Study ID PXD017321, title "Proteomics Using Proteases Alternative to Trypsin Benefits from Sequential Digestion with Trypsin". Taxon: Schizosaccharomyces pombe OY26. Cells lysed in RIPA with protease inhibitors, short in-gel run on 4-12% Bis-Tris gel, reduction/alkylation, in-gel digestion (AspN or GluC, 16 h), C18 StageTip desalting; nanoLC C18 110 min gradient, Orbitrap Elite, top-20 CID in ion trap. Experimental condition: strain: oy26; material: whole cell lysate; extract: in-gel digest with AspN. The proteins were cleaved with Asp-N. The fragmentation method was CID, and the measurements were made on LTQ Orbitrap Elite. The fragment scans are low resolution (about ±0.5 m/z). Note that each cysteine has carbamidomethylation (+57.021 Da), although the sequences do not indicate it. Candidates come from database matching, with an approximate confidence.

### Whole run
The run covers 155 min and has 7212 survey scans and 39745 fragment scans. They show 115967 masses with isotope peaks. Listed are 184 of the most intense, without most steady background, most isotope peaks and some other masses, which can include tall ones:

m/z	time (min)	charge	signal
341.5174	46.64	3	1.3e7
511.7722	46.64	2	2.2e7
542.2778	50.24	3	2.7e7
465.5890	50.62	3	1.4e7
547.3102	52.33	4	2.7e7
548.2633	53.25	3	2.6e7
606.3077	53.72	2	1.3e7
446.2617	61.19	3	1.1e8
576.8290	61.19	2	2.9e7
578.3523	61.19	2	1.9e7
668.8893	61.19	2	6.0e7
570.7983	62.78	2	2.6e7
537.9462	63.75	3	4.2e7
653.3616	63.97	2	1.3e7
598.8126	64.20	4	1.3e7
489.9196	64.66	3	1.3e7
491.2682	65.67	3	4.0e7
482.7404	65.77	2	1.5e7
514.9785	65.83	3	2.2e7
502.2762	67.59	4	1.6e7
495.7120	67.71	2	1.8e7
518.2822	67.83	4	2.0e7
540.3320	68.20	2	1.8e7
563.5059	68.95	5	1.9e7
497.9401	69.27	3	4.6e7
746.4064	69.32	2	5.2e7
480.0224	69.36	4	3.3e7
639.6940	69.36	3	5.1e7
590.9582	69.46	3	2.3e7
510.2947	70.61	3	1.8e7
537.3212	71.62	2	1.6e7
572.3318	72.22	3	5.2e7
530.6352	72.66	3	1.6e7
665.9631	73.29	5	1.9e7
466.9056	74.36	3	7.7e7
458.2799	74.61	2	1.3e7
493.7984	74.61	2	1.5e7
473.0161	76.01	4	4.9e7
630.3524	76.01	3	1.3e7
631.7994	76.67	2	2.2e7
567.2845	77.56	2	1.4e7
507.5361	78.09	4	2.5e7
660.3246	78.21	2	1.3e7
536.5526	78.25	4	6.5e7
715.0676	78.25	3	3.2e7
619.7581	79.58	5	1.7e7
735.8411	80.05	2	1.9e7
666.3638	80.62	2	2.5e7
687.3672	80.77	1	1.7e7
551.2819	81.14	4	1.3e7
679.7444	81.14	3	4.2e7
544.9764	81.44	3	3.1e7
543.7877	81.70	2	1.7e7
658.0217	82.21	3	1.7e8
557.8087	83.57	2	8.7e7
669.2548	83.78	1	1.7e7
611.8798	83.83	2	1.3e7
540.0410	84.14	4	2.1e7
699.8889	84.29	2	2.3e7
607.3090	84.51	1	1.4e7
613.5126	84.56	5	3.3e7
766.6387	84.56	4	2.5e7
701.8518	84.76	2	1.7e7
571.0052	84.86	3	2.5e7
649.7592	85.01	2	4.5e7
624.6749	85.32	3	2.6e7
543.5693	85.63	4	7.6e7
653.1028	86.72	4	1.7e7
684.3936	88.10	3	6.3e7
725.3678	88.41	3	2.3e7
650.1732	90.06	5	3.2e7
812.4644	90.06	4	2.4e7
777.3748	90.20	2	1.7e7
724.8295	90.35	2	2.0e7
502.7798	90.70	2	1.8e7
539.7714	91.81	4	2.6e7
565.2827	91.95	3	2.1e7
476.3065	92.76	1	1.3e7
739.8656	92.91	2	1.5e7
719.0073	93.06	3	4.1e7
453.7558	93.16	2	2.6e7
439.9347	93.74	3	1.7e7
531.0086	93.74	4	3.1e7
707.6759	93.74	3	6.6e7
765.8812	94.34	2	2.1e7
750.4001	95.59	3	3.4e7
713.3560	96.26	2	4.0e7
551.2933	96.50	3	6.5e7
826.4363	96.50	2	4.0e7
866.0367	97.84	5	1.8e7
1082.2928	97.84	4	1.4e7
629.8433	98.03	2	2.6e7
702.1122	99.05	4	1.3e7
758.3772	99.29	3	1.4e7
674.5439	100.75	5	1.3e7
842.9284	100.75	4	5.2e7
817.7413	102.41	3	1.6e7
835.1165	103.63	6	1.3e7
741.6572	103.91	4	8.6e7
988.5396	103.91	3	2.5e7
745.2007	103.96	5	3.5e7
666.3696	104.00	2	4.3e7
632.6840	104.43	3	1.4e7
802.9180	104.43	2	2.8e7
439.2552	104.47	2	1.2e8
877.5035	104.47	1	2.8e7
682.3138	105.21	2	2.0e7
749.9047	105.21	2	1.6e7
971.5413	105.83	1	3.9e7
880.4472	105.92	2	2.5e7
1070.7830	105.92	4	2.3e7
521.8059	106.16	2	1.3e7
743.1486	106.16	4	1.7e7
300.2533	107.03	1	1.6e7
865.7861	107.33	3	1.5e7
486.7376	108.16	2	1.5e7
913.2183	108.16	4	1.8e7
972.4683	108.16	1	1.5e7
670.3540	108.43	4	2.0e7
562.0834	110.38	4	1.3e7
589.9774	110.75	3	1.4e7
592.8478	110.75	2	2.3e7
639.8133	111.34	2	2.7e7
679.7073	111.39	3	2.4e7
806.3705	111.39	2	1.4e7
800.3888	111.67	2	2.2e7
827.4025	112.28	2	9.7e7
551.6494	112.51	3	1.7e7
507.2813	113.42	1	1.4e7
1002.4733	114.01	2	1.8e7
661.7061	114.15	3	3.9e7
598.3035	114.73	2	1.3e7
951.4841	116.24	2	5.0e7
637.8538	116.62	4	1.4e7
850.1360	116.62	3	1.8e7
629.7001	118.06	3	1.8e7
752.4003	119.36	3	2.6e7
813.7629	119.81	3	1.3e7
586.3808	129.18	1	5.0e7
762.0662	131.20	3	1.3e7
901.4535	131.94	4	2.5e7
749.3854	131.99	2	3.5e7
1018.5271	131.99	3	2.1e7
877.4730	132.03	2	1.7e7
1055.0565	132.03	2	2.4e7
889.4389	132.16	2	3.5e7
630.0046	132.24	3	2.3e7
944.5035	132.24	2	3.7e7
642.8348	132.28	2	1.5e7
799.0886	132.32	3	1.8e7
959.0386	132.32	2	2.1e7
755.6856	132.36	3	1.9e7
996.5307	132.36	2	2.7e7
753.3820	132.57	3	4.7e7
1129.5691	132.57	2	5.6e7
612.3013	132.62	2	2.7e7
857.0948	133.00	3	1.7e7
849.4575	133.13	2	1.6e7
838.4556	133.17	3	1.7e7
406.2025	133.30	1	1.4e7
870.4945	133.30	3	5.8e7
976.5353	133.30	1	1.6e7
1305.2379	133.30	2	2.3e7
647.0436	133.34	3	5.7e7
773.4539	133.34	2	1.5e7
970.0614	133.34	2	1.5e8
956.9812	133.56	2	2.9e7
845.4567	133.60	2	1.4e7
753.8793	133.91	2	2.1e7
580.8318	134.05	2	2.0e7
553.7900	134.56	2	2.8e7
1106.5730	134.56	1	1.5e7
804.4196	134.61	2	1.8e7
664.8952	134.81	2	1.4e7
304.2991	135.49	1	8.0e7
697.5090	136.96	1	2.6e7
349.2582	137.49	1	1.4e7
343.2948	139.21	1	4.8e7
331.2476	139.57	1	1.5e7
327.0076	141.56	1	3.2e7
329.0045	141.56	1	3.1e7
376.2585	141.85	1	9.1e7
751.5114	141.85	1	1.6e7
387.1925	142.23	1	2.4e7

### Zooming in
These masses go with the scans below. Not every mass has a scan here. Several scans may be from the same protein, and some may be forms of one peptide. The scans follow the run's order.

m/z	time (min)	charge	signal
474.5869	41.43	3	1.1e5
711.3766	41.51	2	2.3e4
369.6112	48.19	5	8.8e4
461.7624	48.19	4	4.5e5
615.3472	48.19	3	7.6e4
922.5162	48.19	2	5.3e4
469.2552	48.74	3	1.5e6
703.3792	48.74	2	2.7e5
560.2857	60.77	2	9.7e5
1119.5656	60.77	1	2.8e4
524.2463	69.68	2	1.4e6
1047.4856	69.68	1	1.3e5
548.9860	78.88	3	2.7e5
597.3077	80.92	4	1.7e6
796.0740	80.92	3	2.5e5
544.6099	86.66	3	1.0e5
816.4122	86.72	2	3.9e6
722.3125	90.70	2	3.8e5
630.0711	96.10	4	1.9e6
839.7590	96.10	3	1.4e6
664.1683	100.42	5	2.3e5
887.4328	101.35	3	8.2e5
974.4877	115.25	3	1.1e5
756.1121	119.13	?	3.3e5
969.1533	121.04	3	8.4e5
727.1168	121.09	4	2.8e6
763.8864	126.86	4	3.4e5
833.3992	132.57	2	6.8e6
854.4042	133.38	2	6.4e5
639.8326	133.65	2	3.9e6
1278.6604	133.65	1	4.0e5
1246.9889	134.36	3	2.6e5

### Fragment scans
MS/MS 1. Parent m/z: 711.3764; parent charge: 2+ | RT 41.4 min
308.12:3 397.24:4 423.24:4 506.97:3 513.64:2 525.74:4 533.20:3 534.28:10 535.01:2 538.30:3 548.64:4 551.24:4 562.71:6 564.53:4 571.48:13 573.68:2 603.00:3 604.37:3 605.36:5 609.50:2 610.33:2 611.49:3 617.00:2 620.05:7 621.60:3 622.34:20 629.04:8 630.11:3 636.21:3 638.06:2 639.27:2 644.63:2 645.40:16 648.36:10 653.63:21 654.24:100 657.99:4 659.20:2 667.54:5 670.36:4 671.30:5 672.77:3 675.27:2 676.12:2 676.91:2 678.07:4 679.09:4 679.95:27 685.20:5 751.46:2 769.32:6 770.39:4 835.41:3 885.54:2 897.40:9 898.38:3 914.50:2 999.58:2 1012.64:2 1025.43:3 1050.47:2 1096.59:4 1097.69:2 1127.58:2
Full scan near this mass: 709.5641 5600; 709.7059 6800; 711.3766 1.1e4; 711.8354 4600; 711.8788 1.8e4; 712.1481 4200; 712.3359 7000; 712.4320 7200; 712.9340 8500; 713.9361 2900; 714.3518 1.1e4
Labelled peaks:
423.24 → y3
551.24 → y4
769.32 → y6
897.40 → y7
1025.43 → y8
1096.59 → y9
654.24 → y11^2
397.24 → b4
999.58 → b9
1127.58 → b10
533.20 → y4-H2O
534.28 → y4-NH3
308.12 → b3-H2O
770.39 → y6 isotope
898.38 → y7 isotope
1097.69 → y9 isotope
Possible peptides:
1. DPLAKKAFQKEM(+15.99) - 0.98
Protein: Probable UTP--glucose-1-phosphate uridylyltransferase (fyu1, P78811)

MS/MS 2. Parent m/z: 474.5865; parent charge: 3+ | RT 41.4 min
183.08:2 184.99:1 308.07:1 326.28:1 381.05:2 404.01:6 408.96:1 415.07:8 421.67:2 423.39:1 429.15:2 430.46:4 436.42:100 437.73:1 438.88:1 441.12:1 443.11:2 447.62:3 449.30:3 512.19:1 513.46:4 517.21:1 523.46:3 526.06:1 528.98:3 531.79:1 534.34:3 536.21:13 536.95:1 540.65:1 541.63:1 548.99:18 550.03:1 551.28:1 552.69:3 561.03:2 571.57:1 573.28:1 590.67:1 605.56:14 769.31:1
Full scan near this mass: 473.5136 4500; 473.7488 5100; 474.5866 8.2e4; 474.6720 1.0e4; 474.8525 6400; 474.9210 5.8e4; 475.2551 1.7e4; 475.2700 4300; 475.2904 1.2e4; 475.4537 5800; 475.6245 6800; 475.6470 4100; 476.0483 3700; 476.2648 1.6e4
Labelled peaks:
449.30 → y7^2
513.46 → y8^2
548.99 → y9^2
605.56 → y10^2
404.01 → y10^3
534.34 → y4-NH3
436.42 → b8^2 or y11^3
Possible peptides:
1. DPLAKKAFQKEM(+15.99) - 0.99
Protein: Probable UTP--glucose-1-phosphate uridylyltransferase (fyu1, P78811)

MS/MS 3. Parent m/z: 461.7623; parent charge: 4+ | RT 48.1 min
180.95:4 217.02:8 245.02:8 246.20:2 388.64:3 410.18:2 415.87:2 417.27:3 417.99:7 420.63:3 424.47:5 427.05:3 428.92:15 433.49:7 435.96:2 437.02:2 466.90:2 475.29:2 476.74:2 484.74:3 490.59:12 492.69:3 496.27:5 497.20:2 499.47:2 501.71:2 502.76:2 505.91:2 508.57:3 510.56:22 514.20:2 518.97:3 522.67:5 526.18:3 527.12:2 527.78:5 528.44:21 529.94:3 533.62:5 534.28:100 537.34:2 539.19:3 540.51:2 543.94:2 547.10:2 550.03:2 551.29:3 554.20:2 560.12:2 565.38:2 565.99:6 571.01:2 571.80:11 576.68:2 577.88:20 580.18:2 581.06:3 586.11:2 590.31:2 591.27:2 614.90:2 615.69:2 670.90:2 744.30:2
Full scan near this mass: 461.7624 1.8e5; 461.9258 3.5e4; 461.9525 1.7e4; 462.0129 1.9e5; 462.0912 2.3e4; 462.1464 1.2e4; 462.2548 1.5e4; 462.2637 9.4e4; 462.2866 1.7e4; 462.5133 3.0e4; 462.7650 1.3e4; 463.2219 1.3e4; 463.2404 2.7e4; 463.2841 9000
Labelled peaks:
565.38 → y9^2
510.56 → y13^3
534.28 → y14^3
245.02 → b2
417.27 → b4
571.80 → b15^3
Possible peptides:
1. DEATAKVIKKYEAHKI - 0.99
Protein: Probable UTP--glucose-1-phosphate uridylyltransferase (fyu1, P78811)

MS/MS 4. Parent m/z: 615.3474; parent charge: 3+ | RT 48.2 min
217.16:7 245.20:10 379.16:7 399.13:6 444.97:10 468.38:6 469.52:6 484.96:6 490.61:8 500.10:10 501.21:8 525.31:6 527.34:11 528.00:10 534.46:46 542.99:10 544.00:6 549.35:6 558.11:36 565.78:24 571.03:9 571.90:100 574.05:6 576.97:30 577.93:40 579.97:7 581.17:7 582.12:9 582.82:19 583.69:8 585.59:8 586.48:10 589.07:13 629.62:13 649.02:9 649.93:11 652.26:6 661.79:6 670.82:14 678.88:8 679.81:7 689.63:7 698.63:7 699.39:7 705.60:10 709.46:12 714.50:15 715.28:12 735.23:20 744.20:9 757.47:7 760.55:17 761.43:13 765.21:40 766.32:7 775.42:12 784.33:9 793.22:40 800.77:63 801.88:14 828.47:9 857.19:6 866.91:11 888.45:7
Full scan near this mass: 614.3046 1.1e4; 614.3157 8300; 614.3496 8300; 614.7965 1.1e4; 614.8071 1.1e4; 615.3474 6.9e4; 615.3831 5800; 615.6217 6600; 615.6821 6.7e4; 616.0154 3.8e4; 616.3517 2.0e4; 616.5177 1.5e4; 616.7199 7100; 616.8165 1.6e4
Labelled peaks:
468.38 → y4
760.55 → y6
888.45 → y7
444.97 → y7^2
678.88 → y11^2
714.50 → y12^2
765.21 → y13^2
800.77 → y14^2
576.97 → y15^3
245.20 → b2
828.47 → b8
542.99 → b10^2
793.22 → b14^2
857.19 → b15^2
571.90 → b15^3
379.16 → y3-H2O
705.60 → y12-H2O^2
399.13 → b4-H2O
217.16 → a2
565.78 → y9^2 or b15-H2O^3
Possible peptides:
1. DEATAKVIKKYEAHKI - 0.99
Protein: Probable UTP--glucose-1-phosphate uridylyltransferase (fyu1, P78811)

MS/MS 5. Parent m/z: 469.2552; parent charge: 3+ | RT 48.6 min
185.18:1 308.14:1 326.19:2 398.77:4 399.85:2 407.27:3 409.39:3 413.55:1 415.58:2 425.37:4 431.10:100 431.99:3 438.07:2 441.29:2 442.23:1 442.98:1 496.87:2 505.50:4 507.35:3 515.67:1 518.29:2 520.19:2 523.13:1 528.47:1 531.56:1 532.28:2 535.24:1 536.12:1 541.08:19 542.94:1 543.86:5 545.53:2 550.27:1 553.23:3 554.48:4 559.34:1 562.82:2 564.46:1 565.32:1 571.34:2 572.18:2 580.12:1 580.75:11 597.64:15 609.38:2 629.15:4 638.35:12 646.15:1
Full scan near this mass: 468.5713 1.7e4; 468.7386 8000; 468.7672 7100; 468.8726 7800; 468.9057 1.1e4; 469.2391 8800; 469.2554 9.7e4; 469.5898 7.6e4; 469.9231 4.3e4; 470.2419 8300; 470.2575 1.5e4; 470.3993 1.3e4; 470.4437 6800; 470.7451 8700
Against scan 2, this peptide measures about 15.99 Da lighter. Shifted by that mass, divided by the ion's charge: that scan's y8^2 to 505.50, y9^2 to 541.08, y10^2 to 597.64, y10^3 to 398.77.
Labelled peaks:
407.27 → y3
505.50 → y8^2
541.08 → y9^2
597.64 → y10^2
398.77 → y10^3
431.10 → y11^3
629.15 → b11^2
507.35 → b5-H2O
Possible peptides:
1. DPLAKKAFQKEM - 0.99
Protein: Probable UTP--glucose-1-phosphate uridylyltransferase (fyu1, P78811)

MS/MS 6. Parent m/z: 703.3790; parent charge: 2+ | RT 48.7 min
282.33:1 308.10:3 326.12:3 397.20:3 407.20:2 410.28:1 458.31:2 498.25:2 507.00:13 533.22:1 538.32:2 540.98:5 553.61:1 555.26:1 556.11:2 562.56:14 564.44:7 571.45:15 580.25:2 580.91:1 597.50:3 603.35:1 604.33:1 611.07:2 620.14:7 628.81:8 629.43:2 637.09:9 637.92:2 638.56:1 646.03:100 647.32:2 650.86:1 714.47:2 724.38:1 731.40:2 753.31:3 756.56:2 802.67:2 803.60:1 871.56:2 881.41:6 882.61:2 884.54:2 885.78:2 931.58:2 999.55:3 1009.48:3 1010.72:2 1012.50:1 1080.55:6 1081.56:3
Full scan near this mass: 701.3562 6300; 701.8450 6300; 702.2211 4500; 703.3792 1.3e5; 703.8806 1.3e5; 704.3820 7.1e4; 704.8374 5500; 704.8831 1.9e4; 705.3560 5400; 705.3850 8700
Same neutral mass as scan 5, in a different charge state and at about the same time. Shared peaks include scan 5's b11^2, y9^2 and y10^2.
Labelled peaks:
753.31 → y6
881.41 → y7
1009.48 → y8
1080.55 → y9
540.98 → y9^2
597.50 → y10^2
646.03 → y11^2
326.12 → b3
397.20 → b4
999.55 → b9
564.44 → b10^2
628.81 → b11^2
637.09 → y11-H2O^2
308.10 → b3-H2O
882.61 → y7 isotope
1081.56 → y9 isotope
Possible peptides:
1. DPLAKKAFQKEM - 0.99
Protein: Probable UTP--glucose-1-phosphate uridylyltransferase (fyu1, P78811)

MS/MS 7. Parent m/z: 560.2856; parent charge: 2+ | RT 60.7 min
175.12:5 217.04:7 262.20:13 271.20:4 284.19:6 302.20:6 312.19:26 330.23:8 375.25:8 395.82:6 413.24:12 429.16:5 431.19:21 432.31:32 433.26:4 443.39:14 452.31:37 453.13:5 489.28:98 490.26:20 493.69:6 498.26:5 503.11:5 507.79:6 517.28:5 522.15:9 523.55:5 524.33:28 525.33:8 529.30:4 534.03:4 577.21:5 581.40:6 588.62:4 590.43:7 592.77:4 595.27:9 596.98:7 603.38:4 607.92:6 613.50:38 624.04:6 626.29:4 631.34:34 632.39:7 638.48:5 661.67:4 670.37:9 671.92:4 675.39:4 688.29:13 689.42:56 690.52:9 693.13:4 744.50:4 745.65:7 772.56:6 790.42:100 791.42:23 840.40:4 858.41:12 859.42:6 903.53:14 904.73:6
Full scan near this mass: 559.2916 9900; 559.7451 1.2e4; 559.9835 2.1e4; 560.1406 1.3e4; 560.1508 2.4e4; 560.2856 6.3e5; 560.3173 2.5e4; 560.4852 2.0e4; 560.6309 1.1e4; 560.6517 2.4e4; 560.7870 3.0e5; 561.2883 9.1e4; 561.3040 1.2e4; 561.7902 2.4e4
Labelled peaks:
175.12 → y1
262.20 → y2
375.25 → y3
432.31 → y4
489.28 → y5
689.42 → y7
790.42 → y8
903.53 → y9
452.31 → y9^2
217.04 → b2
330.23 → b3
431.19 → b4
631.34 → b6
688.29 → b7
858.41 → b9
443.39 → y9-H2O^2
312.19 → b3-H2O
413.24 → b4-H2O
670.37 → b7-H2O
840.40 → b9-H2O
302.20 → a3
433.26 → y4 isotope
490.26 → y5 isotope
632.39 → b6 isotope
690.52 → y7 isotope
791.42 → y8 isotope
859.42 → b9 isotope
Possible peptides:
1. DTITEAGGLSR - 0.99
Protein: Probable UTP--glucose-1-phosphate uridylyltransferase (fyu1, P78811)

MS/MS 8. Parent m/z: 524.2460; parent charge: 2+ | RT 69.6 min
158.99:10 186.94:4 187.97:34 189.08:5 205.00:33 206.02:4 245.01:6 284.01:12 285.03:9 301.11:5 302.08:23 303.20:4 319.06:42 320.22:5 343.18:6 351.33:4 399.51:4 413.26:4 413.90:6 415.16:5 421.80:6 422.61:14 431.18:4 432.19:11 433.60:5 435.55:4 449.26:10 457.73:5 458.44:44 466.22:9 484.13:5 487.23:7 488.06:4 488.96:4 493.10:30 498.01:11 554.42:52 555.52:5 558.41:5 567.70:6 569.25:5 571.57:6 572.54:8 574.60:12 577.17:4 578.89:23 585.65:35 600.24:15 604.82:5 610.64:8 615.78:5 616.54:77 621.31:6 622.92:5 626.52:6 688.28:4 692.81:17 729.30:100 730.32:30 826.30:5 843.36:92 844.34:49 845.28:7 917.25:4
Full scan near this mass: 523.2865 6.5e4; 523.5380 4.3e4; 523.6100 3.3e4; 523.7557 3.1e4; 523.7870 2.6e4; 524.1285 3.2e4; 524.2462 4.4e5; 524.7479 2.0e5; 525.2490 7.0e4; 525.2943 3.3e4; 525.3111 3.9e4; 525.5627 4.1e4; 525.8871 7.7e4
Labelled peaks:
205.00 → y1
319.06 → y2
432.19 → y3
431.18 → y7^2
186.94 → b2
343.18 → b3
487.23 → b5
729.30 → b7
843.36 → b8
301.11 → y2-H2O
302.08 → y2-NH3
415.16 → y3-NH3
688.28 → y6-NH3
826.30 → b8-NH3
730.32 → b7 isotope
844.34 → b8 isotope
Possible peptides:
1. DARGSEINW - 0.99
Protein: Probable UTP--glucose-1-phosphate uridylyltransferase (fyu1, P78811)

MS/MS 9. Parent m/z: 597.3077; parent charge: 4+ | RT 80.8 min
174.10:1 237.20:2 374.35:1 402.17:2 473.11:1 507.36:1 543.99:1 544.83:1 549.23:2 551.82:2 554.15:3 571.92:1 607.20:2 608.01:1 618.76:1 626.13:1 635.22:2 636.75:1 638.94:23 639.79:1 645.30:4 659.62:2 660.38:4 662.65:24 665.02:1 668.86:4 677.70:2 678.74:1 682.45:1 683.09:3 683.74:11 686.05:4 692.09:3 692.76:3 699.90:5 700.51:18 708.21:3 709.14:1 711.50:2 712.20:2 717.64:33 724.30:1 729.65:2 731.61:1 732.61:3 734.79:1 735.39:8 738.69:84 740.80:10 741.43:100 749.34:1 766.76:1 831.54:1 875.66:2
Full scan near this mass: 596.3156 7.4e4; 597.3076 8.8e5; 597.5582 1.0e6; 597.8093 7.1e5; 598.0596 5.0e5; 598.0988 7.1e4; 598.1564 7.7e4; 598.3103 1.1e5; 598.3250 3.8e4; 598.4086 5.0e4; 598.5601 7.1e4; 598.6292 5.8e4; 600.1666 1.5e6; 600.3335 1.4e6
Labelled peaks:
700.51 → y19^3
738.69 → y20^3
402.17 → b3
717.64 → b19^3
741.43 → b20^3
638.94 → y17^3 or b17-H2O^3
662.65 → y18^3 or b18-H2O^3
Possible peptides:
1. (+42.01)-MDLAPRPLGRQHSKSQSAFAF - 0.98
Protein: Probable UTP--glucose-1-phosphate uridylyltransferase (fyu1, P78811)

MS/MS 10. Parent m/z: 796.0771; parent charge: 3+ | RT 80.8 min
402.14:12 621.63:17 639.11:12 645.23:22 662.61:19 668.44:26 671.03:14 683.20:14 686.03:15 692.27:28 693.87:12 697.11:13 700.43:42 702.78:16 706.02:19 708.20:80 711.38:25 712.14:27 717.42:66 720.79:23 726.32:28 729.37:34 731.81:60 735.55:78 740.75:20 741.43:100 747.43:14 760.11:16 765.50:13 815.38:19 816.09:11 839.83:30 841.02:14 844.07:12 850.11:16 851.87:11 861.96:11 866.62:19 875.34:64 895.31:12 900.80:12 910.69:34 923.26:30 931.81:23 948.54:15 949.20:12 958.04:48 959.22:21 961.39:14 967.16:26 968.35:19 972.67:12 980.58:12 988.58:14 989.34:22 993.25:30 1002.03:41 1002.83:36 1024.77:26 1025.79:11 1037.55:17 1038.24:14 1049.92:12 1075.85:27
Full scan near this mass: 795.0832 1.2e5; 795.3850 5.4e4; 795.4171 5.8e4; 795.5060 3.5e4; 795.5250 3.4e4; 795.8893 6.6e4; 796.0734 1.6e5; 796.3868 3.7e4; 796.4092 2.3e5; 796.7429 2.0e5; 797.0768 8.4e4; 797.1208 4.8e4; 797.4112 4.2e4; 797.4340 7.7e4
Same neutral mass as scan 9, in a different charge state and at about the same time. Shared peaks include scan 9's b3, b20^3 and y19^3.
Labelled peaks:
972.67 → y9
993.25 → y18^2
700.43 → y19^3
402.14 → b3
726.32 → b6
708.20 → b12^2
815.38 → b14^2
923.26 → b16^2
1002.03 → b18^2
1075.85 → b19^2
741.43 → b20^3
Possible peptides:
1. (+42.01)-MDLAPRPLGRQHSKSQSAFAF - 0.99
Protein: Probable UTP--glucose-1-phosphate uridylyltransferase (fyu1, P78811)

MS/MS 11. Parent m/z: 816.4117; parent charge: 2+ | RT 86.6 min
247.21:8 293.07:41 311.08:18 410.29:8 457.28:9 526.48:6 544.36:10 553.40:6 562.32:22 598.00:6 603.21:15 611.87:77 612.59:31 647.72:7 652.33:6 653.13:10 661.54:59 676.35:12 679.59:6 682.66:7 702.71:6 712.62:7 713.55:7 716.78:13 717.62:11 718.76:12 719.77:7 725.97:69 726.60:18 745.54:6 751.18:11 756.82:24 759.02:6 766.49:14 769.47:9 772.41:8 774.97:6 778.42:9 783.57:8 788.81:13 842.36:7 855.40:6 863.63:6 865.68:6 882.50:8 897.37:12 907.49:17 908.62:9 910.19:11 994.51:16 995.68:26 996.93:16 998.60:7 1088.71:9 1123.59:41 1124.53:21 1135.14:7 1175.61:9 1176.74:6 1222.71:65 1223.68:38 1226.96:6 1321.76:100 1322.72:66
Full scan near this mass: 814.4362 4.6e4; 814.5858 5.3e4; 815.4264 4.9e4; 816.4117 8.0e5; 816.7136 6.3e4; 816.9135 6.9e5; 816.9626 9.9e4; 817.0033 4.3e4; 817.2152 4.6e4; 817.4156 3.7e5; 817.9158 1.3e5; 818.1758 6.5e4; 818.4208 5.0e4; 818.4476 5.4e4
Labelled peaks:
311.08 → y2
410.29 → y3
766.49 → y6
1088.71 → y9
1175.61 → y10
702.71 → y12^2
759.02 → y13^2
457.28 → b4
544.36 → b5
769.47 → b7
995.68 → b9
1123.59 → b10
562.32 → b10^2
1222.71 → b11
611.87 → b11^2
1321.76 → b12
661.54 → b12^2
725.97 → b13^2
1124.53 → b10 isotope
1176.74 → y10 isotope
1223.68 → b11 isotope
1322.72 → b12 isotope
Possible peptides:
1. DLVESPKPEQVVEY - 0.99
Protein: Probable UTP--glucose-1-phosphate uridylyltransferase (fyu1, P78811)

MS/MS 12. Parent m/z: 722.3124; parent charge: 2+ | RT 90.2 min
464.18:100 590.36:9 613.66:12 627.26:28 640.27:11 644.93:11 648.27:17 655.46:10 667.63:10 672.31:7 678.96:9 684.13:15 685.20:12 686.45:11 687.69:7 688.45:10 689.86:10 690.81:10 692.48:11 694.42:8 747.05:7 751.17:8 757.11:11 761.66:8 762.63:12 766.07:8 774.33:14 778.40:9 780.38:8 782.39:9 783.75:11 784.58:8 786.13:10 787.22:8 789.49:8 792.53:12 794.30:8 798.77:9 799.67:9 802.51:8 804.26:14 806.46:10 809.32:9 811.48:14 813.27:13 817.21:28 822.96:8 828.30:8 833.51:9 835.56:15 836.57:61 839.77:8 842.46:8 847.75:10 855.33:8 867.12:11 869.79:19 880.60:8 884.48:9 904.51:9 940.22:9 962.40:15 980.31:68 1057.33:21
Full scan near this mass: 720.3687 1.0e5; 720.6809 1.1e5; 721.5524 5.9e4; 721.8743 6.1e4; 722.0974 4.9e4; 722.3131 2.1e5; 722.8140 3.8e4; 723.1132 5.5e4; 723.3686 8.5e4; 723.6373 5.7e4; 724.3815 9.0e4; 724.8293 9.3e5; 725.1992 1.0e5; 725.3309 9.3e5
Labelled peaks:
464.18 → y5
627.26 → y6
813.27 → y7
1057.33 → y9
817.21 → b7
980.31 → b8
Possible peptides:
1. DSAIDEWYPPGHG - 0.90
Protein: Probable UTP--glucose-1-phosphate uridylyltransferase (fyu1, P78811)

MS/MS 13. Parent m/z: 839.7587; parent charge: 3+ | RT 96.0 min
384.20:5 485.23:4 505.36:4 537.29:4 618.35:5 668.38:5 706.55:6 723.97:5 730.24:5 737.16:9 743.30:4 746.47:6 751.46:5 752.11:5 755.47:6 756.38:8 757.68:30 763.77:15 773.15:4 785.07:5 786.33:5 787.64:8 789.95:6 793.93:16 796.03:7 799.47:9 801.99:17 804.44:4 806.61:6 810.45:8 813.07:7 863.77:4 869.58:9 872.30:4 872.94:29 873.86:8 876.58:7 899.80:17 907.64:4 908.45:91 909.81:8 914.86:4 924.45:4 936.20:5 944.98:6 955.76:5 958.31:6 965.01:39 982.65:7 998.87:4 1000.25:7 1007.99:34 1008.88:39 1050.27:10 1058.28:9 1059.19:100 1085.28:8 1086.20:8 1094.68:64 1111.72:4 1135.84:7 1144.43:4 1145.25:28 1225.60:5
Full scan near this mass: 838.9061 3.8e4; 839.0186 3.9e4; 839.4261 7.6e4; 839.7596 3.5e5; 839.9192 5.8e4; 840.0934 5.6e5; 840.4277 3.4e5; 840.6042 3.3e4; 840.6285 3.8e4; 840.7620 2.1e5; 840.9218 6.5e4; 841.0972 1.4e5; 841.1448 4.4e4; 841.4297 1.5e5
Labelled peaks:
505.36 → y5
618.35 → y6
755.47 → y7
869.58 → y8
982.65 → y9
1111.72 → y10
1225.60 → y11
908.45 → y17^2
965.01 → y18^2
1007.99 → y19^2
763.77 → y22^3
1085.28 → y21-H2O^2
384.20 → b4-H2O
485.23 → b5-H2O
756.38 → b8-H2O
872.94 → y16^2 or b17-H2O^2
Possible peptides:
1. DNTATSIAASTMKNELNHLASTVK - 0.99
Protein: Probable UTP--glucose-1-phosphate uridylyltransferase (fyu1, P78811)

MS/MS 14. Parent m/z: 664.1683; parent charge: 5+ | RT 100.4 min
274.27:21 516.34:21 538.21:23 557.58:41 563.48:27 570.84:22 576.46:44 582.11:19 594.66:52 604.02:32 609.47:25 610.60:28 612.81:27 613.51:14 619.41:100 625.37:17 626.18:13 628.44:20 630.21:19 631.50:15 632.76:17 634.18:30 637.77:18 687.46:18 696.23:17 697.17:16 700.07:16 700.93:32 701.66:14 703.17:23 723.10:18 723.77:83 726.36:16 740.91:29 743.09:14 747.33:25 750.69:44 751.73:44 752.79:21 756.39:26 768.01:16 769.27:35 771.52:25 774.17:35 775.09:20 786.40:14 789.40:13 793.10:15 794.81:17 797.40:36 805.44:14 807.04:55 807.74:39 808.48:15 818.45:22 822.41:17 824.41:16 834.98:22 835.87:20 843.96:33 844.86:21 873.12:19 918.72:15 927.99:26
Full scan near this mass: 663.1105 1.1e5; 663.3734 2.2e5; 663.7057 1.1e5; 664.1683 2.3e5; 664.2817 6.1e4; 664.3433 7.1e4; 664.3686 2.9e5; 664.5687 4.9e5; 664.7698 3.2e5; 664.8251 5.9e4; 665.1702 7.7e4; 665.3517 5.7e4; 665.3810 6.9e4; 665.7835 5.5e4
Labelled peaks:
274.27 → y2
516.34 → y4
824.41 → y15^2
634.18 → b5
747.33 → b6
818.45 → b7
750.69 → b14^2
807.04 → b15^2
557.58 → b16^3
774.17 → y14^2 or b22^3
Possible peptides:
1. DYLNKLAVLKLNGGLGTTMGCVGPKSIIEVR - 0.99
Protein: Probable UTP--glucose-1-phosphate uridylyltransferase (fyu1, P78811)

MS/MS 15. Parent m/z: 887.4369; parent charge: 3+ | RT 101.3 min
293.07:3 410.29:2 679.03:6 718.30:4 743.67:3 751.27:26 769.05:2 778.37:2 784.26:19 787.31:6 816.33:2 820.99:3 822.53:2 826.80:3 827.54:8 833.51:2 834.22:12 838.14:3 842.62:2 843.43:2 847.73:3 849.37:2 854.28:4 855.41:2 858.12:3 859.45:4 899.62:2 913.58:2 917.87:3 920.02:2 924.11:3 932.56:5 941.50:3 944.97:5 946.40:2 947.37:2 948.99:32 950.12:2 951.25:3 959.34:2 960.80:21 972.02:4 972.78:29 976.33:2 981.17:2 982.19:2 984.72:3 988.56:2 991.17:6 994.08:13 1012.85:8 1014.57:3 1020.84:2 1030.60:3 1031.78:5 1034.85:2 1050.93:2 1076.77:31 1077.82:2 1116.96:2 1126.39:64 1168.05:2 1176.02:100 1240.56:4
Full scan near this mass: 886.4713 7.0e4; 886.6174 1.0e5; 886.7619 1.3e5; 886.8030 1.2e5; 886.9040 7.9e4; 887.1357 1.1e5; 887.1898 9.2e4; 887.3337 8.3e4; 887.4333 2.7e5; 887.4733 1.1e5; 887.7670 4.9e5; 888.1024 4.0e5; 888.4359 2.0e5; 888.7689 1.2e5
Relative to scan 11, the neutral mass is about 1028.48 Da heavier. The peaks in common include that scan's y3. Moved by the same mass, divided by the ion's charge: that scan's b10^2 to 1076.77 (b19^2 here), b11^2 to 1126.39 (b20^2 here), b12^2 to 1176.02 (b21^2 here).
Labelled peaks:
410.29 → y3
843.43 → b8
679.03 → b12^2
899.62 → b16^2
1076.77 → b19^2
1126.39 → b20^2
751.27 → b20^3
1176.02 → b21^2
784.26 → b21^3
293.07 → y2-H2O
Possible peptides:
1. DARGSEINWDLVESPKPEQVVEY - 0.99
Protein: Probable UTP--glucose-1-phosphate uridylyltransferase (fyu1, P78811)

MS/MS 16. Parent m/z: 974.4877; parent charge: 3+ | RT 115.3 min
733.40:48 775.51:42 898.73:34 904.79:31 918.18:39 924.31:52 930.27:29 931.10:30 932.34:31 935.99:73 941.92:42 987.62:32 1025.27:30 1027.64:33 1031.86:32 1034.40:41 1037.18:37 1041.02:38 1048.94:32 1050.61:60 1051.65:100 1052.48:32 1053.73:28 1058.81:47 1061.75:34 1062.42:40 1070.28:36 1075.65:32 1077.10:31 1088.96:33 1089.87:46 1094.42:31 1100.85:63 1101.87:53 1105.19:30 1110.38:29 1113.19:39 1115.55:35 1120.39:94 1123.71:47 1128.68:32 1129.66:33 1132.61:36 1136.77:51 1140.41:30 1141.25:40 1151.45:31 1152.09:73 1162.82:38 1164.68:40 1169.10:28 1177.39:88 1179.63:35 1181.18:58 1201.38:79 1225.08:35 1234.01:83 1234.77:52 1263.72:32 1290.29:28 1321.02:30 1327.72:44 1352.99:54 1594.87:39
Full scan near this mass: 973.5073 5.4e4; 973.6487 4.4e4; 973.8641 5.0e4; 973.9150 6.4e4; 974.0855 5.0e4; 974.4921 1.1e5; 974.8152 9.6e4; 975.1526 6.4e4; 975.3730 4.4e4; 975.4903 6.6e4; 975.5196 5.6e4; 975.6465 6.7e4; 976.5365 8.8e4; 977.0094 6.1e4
Labelled peaks:
775.51 → y7
1164.68 → y10
1327.72 → y11
1120.39 → y19^2
1177.39 → y20^2
1290.29 → y22^2
1050.61 → b9
1179.63 → b10
733.40 → b13^2
1594.87 → b14
935.99 → b16^2
1181.18 → b20^2
1352.99 → b23^2
930.27 → y24-H2O^3
1051.65 → y9 or y18^2
Possible peptides:
1. DLNILNHMVETNAEYLM(+15.99)ELTNKTKA - 0.99
Protein: Probable UTP--glucose-1-phosphate uridylyltransferase (fyu1, P78811)

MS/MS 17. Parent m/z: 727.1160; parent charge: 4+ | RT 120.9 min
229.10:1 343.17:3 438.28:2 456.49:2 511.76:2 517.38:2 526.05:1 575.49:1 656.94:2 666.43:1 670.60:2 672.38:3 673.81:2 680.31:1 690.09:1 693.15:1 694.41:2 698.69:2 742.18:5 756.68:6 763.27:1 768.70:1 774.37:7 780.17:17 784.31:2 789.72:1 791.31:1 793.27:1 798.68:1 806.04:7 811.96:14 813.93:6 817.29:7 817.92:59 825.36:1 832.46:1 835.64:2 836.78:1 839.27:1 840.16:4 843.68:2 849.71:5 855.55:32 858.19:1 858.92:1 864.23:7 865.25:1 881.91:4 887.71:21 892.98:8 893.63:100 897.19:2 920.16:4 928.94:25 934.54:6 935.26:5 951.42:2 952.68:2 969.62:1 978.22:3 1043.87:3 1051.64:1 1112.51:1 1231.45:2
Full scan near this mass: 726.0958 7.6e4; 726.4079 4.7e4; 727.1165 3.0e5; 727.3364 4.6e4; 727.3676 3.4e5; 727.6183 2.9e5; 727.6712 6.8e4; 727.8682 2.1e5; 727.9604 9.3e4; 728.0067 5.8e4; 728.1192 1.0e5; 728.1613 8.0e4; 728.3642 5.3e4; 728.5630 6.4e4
Labelled peaks:
756.68 → y13^2
864.23 → y15^2
928.94 → y16^2
978.22 → y17^2
1043.87 → y18^2
780.17 → y20^3
343.17 → b3
456.49 → b4
934.54 → b8-NH3
Possible peptides:
1. DLNILNHMVETNAEYLMELTNKTKA - 0.99
Protein: Probable UTP--glucose-1-phosphate uridylyltransferase (fyu1, P78811)

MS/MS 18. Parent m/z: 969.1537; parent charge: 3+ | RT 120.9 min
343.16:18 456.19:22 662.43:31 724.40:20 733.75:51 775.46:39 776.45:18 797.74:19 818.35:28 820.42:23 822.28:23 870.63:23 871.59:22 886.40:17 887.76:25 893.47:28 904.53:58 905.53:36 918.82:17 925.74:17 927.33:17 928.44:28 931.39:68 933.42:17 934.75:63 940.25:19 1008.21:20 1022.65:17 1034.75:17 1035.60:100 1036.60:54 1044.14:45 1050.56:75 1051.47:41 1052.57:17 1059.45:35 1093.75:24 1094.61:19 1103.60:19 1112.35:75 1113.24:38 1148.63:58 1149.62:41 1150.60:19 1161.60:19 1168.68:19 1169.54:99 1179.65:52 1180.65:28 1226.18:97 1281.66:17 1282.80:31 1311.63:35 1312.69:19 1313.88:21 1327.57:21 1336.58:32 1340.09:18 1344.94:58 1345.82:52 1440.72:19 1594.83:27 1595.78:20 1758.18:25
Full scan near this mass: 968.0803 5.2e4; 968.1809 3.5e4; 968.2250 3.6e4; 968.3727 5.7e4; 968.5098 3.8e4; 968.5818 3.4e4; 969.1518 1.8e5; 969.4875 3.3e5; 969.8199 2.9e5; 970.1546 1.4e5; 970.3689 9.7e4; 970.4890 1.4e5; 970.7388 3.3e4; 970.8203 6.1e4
Against scan 16, the neutral mass is about 16.00 Da lighter. Shared peaks include scan 16's b9, b10, b13^2, b14 and y7. Moved by the same mass, divided by the ion's charge: that scan's b23^2 to 1344.94, y10 to 1148.63, y11 to 1311.63, y19^2 to 1112.35, y20^2 to 1169.54.
Labelled peaks:
662.43 → y6
775.46 → y7
904.53 → y8
1035.60 → y9
1148.63 → y10
1311.63 → y11
1440.72 → y12
928.44 → y16^2
1112.35 → y19^2
1169.54 → y20^2
893.47 → y23^3
343.16 → b3
456.19 → b4
820.42 → b7
1050.56 → b9
1179.65 → b10
733.75 → b13^2
1594.83 → b14
797.74 → b14^2
1344.94 → b23^2
1034.75 → y18-H2O^2
933.42 → b8-H2O
1161.60 → b10-H2O
724.40 → b13-H2O^2
870.63 → b15-H2O^2
776.45 → y7 isotope
905.53 → y8 isotope
1036.60 → y9 isotope
1051.47 → b9 isotope
1149.62 → y10 isotope
1180.65 → b10 isotope
1312.69 → y11 isotope
1595.78 → b14 isotope
Possible peptides:
1. DLNILNHMVETNAEYLMELTNKTKA - 0.99
Protein: Probable UTP--glucose-1-phosphate uridylyltransferase (fyu1, P78811)

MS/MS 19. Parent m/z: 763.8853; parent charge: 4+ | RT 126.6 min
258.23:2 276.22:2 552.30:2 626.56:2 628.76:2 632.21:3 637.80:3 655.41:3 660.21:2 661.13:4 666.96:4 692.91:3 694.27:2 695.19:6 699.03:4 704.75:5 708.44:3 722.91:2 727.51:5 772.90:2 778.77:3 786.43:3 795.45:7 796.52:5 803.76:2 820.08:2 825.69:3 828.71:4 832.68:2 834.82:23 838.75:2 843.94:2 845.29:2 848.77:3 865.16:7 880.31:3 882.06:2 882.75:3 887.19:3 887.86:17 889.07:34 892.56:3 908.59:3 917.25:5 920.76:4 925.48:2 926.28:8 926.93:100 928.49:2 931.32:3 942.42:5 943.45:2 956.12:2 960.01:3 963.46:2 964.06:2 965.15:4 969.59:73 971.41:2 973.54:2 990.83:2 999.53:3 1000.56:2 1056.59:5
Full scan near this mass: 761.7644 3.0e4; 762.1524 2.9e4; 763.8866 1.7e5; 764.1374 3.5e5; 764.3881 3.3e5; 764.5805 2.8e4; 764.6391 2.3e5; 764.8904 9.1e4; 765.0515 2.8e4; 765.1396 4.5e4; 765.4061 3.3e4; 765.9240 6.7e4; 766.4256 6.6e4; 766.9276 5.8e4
Labelled peaks:
276.22 → y2
552.30 → y4
708.44 → y5
795.45 → y6
942.42 → y7
956.12 → b16^2
834.82 → b21^3
889.07 → b22^3
926.93 → b23^3
969.59 → b24^3
796.52 → y6 isotope
943.45 → y7 isotope
Possible peptides:
1. DPLAKKAFQKEMDNFFSLFSRYLQE - 0.99
Protein: Probable UTP--glucose-1-phosphate uridylyltransferase (fyu1, P78811)

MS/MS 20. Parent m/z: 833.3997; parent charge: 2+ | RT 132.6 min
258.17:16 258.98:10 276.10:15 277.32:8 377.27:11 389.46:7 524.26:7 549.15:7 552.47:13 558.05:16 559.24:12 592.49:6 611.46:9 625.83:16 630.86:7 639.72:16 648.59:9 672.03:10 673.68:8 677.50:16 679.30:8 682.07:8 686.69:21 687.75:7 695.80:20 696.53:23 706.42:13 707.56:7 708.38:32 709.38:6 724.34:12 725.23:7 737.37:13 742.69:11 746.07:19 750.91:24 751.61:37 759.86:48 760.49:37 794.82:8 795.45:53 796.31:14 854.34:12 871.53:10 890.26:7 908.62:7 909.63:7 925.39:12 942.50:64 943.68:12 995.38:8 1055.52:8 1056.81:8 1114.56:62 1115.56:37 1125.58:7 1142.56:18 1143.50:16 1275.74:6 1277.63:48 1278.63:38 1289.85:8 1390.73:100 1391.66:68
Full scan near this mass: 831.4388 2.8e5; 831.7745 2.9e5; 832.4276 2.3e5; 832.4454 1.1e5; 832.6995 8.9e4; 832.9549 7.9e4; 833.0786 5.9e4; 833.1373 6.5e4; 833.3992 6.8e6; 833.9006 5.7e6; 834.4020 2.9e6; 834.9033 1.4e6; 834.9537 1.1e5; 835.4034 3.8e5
Relative to scan 19, the neutral mass is about 1386.73 Da lighter. Recurring here: scan 19's y2, y4, y5, y6 and y7.
Labelled peaks:
276.10 → y2
552.47 → y4
708.38 → y5
795.45 → y6
942.50 → y7
1055.52 → y8
1142.56 → y9
377.27 → b3
524.26 → b4
611.46 → b5
724.34 → b6
871.53 → b7
1114.56 → b9
1277.63 → b10
1390.73 → b11
759.86 → b12^2
258.17 → y2-H2O
925.39 → y7-NH3
1125.58 → y9-NH3
706.42 → b6-H2O
854.34 → b7-NH3
707.56 → b6-H2O isotope
709.38 → y5 isotope
796.31 → y6 isotope
943.68 → y7 isotope
1115.56 → b9 isotope
1143.50 → y9 isotope
1278.63 → b10 isotope
1391.66 → b11 isotope
Possible peptides:
1. DNFFSLFSRYLQE - 0.99
Protein: Probable UTP--glucose-1-phosphate uridylyltransferase (fyu1, P78811)

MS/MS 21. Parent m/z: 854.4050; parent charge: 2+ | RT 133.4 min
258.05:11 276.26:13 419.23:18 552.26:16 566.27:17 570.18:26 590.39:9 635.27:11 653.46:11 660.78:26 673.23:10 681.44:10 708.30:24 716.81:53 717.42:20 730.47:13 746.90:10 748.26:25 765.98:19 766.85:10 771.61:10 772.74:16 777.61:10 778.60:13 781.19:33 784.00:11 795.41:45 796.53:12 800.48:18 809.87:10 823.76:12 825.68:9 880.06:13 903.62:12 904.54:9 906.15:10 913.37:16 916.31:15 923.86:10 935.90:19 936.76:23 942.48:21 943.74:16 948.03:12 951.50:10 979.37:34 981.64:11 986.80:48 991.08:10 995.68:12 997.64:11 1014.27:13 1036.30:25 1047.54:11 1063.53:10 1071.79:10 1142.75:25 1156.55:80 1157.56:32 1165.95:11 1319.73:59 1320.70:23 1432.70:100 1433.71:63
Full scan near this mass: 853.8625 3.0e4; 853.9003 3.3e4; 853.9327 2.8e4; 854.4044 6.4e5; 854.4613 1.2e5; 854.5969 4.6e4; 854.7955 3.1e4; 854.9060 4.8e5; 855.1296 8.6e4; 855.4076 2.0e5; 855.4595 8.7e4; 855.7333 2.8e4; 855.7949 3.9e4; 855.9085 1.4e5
Against scan 20, the neutral mass is about 42.01 Da heavier. The peaks in common include that scan's y2, y4, y5, y6 and y7. Shifted by that mass: that scan's b3 to 419.23, b4 to 566.27, b7 to 913.37, b9 to 1156.55, b10 to 1319.73.
Labelled peaks:
276.26 → y2
552.26 → y4
708.30 → y5
795.41 → y6
942.48 → y7
419.23 → b3
566.27 → b4
913.37 → b7
1156.55 → b9
1319.73 → b10
1432.70 → b11
716.81 → b11^2
781.19 → b12^2
635.27 → b5-H2O
748.26 → b6-H2O
796.53 → y6 isotope
1157.56 → b9 isotope
1320.70 → b10 isotope
1433.71 → b11 isotope
Possible peptides:
1. (+42.01)-DNFFSLFSRYLQE - 0.90
Protein: Probable UTP--glucose-1-phosphate uridylyltransferase (fyu1, P78811)

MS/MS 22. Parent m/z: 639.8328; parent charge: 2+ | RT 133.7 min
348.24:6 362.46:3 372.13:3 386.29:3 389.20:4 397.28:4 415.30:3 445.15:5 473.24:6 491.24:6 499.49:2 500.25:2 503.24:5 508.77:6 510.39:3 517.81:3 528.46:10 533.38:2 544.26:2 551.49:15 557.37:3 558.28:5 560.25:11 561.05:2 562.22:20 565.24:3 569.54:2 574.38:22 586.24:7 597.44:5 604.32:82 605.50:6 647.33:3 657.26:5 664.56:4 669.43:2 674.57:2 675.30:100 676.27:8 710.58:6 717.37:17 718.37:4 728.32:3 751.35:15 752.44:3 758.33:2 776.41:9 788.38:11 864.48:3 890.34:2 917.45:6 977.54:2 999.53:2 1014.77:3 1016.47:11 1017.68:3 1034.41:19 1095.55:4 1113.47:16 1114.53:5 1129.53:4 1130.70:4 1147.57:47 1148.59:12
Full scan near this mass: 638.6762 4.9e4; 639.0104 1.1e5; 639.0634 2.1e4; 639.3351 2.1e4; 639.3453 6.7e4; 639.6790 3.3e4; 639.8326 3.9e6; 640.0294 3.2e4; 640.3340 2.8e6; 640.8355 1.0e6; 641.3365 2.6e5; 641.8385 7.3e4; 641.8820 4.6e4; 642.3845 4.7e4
Labelled peaks:
389.20 → y4
503.24 → y5
604.32 → y6
717.37 → y7
788.38 → y8
917.45 → y9
491.24 → b4
562.22 → b5
675.30 → b6
776.41 → b7
890.34 → b8
977.54 → b9
1034.41 → b10
1147.57 → b11
586.24 → y6-H2O
473.24 → b4-H2O
544.26 → b5-H2O
657.26 → b6-H2O
758.33 → b7-H2O
1016.47 → b10-H2O
1129.53 → b11-H2O
647.33 → a6
605.50 → y6 isotope
676.27 → b6 isotope
718.37 → y7 isotope
1148.59 → b11 isotope
Possible peptides:
1. DVFEALTNSGII - 0.99
Protein: Probable UTP--glucose-1-phosphate uridylyltransferase (fyu1, P78811)

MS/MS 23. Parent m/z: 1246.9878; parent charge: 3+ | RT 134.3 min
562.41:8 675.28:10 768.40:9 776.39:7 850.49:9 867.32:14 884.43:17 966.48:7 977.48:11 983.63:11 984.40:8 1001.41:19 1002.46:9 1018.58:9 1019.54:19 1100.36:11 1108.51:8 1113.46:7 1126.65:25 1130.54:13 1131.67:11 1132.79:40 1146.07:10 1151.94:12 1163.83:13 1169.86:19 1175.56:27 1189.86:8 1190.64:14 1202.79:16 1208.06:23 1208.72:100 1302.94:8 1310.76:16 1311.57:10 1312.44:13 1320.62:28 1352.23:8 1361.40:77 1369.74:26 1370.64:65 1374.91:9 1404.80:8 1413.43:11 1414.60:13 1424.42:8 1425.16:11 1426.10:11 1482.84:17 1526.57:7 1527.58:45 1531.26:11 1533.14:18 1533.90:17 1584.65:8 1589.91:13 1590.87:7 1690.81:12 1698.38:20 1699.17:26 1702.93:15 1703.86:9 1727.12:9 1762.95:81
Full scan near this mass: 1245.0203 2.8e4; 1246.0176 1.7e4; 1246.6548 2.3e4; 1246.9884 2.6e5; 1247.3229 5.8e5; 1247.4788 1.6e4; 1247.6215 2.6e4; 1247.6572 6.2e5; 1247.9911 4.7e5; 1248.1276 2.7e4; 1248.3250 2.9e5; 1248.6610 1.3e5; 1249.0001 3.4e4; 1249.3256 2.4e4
Compared with scan 22, this peptide measures about 2460.29 Da heavier. Recurring here: scan 22's b5, b6, b7 and b9.
Labelled peaks:
1001.41 → y10
983.63 → y18^2
1425.16 → y27^2
1533.14 → y29^2
1762.95 → y33^2
562.41 → b5
675.28 → b6
776.39 → b7
977.48 → b9
1702.93 → b16
1108.51 → b21^2
1320.62 → b24^2
1369.74 → b25^2
1413.43 → b26^2
1526.57 → b28^2
1584.65 → b29^2
1130.54 → b11-NH3
1002.46 → y10 isotope
1131.67 → b11-NH3 isotope
1703.86 → b16 isotope
Possible peptides:
1. DVFEALTNSGIIDTLIAQGKEYLFVSNIDNLGAVV - 0.99
Protein: Probable UTP--glucose-1-phosphate uridylyltransferase (fyu1, P78811)

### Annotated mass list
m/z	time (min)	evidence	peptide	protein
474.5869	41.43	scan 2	DPLAKKAFQKEM(+15.99)	fyu1
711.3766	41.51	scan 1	DPLAKKAFQKEM(+15.99)	fyu1
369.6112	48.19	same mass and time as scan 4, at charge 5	DEATAKVIKKYEAHKI	fyu1
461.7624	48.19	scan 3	DEATAKVIKKYEAHKI	fyu1
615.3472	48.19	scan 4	DEATAKVIKKYEAHKI	fyu1
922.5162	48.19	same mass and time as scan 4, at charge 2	DEATAKVIKKYEAHKI	fyu1
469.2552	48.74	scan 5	DPLAKKAFQKEM	fyu1
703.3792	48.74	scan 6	DPLAKKAFQKEM	fyu1
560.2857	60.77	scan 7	DTITEAGGLSR	fyu1
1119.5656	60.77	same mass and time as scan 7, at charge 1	DTITEAGGLSR	fyu1
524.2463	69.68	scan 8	DARGSEINW	fyu1
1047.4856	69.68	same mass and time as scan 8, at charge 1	DARGSEINW	fyu1
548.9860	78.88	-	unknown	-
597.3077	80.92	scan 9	(+42.01)-MDLAPRPLGRQHSKSQSAFAF	fyu1
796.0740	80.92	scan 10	(+42.01)-MDLAPRPLGRQHSKSQSAFAF	fyu1
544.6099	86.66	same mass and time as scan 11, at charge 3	DLVESPKPEQVVEY	fyu1
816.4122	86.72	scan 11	DLVESPKPEQVVEY	fyu1
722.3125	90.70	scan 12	DSAIDEWYPPGHG	fyu1
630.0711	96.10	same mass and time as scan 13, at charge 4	DNTATSIAASTMKNELNHLASTVK	fyu1
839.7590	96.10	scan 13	DNTATSIAASTMKNELNHLASTVK	fyu1
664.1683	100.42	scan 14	DYLNKLAVLKLNGGLGTTMGCVGPKSIIEVR	fyu1
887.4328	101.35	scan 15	DARGSEINWDLVESPKPEQVVEY	fyu1
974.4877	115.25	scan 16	DLNILNHMVETNAEYLM(+15.99)ELTNKTKA	fyu1
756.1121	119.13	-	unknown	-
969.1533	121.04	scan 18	DLNILNHMVETNAEYLMELTNKTKA	fyu1
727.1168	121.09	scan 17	DLNILNHMVETNAEYLMELTNKTKA	fyu1
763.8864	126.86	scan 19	DPLAKKAFQKEMDNFFSLFSRYLQE	fyu1
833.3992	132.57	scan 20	DNFFSLFSRYLQE	fyu1
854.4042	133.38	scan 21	(+42.01)-DNFFSLFSRYLQE	fyu1
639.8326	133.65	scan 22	DVFEALTNSGII	fyu1
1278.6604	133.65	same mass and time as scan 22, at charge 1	DVFEALTNSGII	fyu1
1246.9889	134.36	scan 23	DVFEALTNSGIIDTLIAQGKEYLFVSNIDNLGAVV	fyu1

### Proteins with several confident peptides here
- Scans 1, 2, 3, 4, 5, 6, 7, 8, 9, 10, 11, 12, 13, 14, 15, 16, 17, 18, 19, 20, 21, 22 and 23: 15 peptides of Probable UTP--glucose-1-phosphate uridylyltransferase (fyu1, P78811). These scans cover residues 1-135, 170-185 and 211-283 of its 506 residues.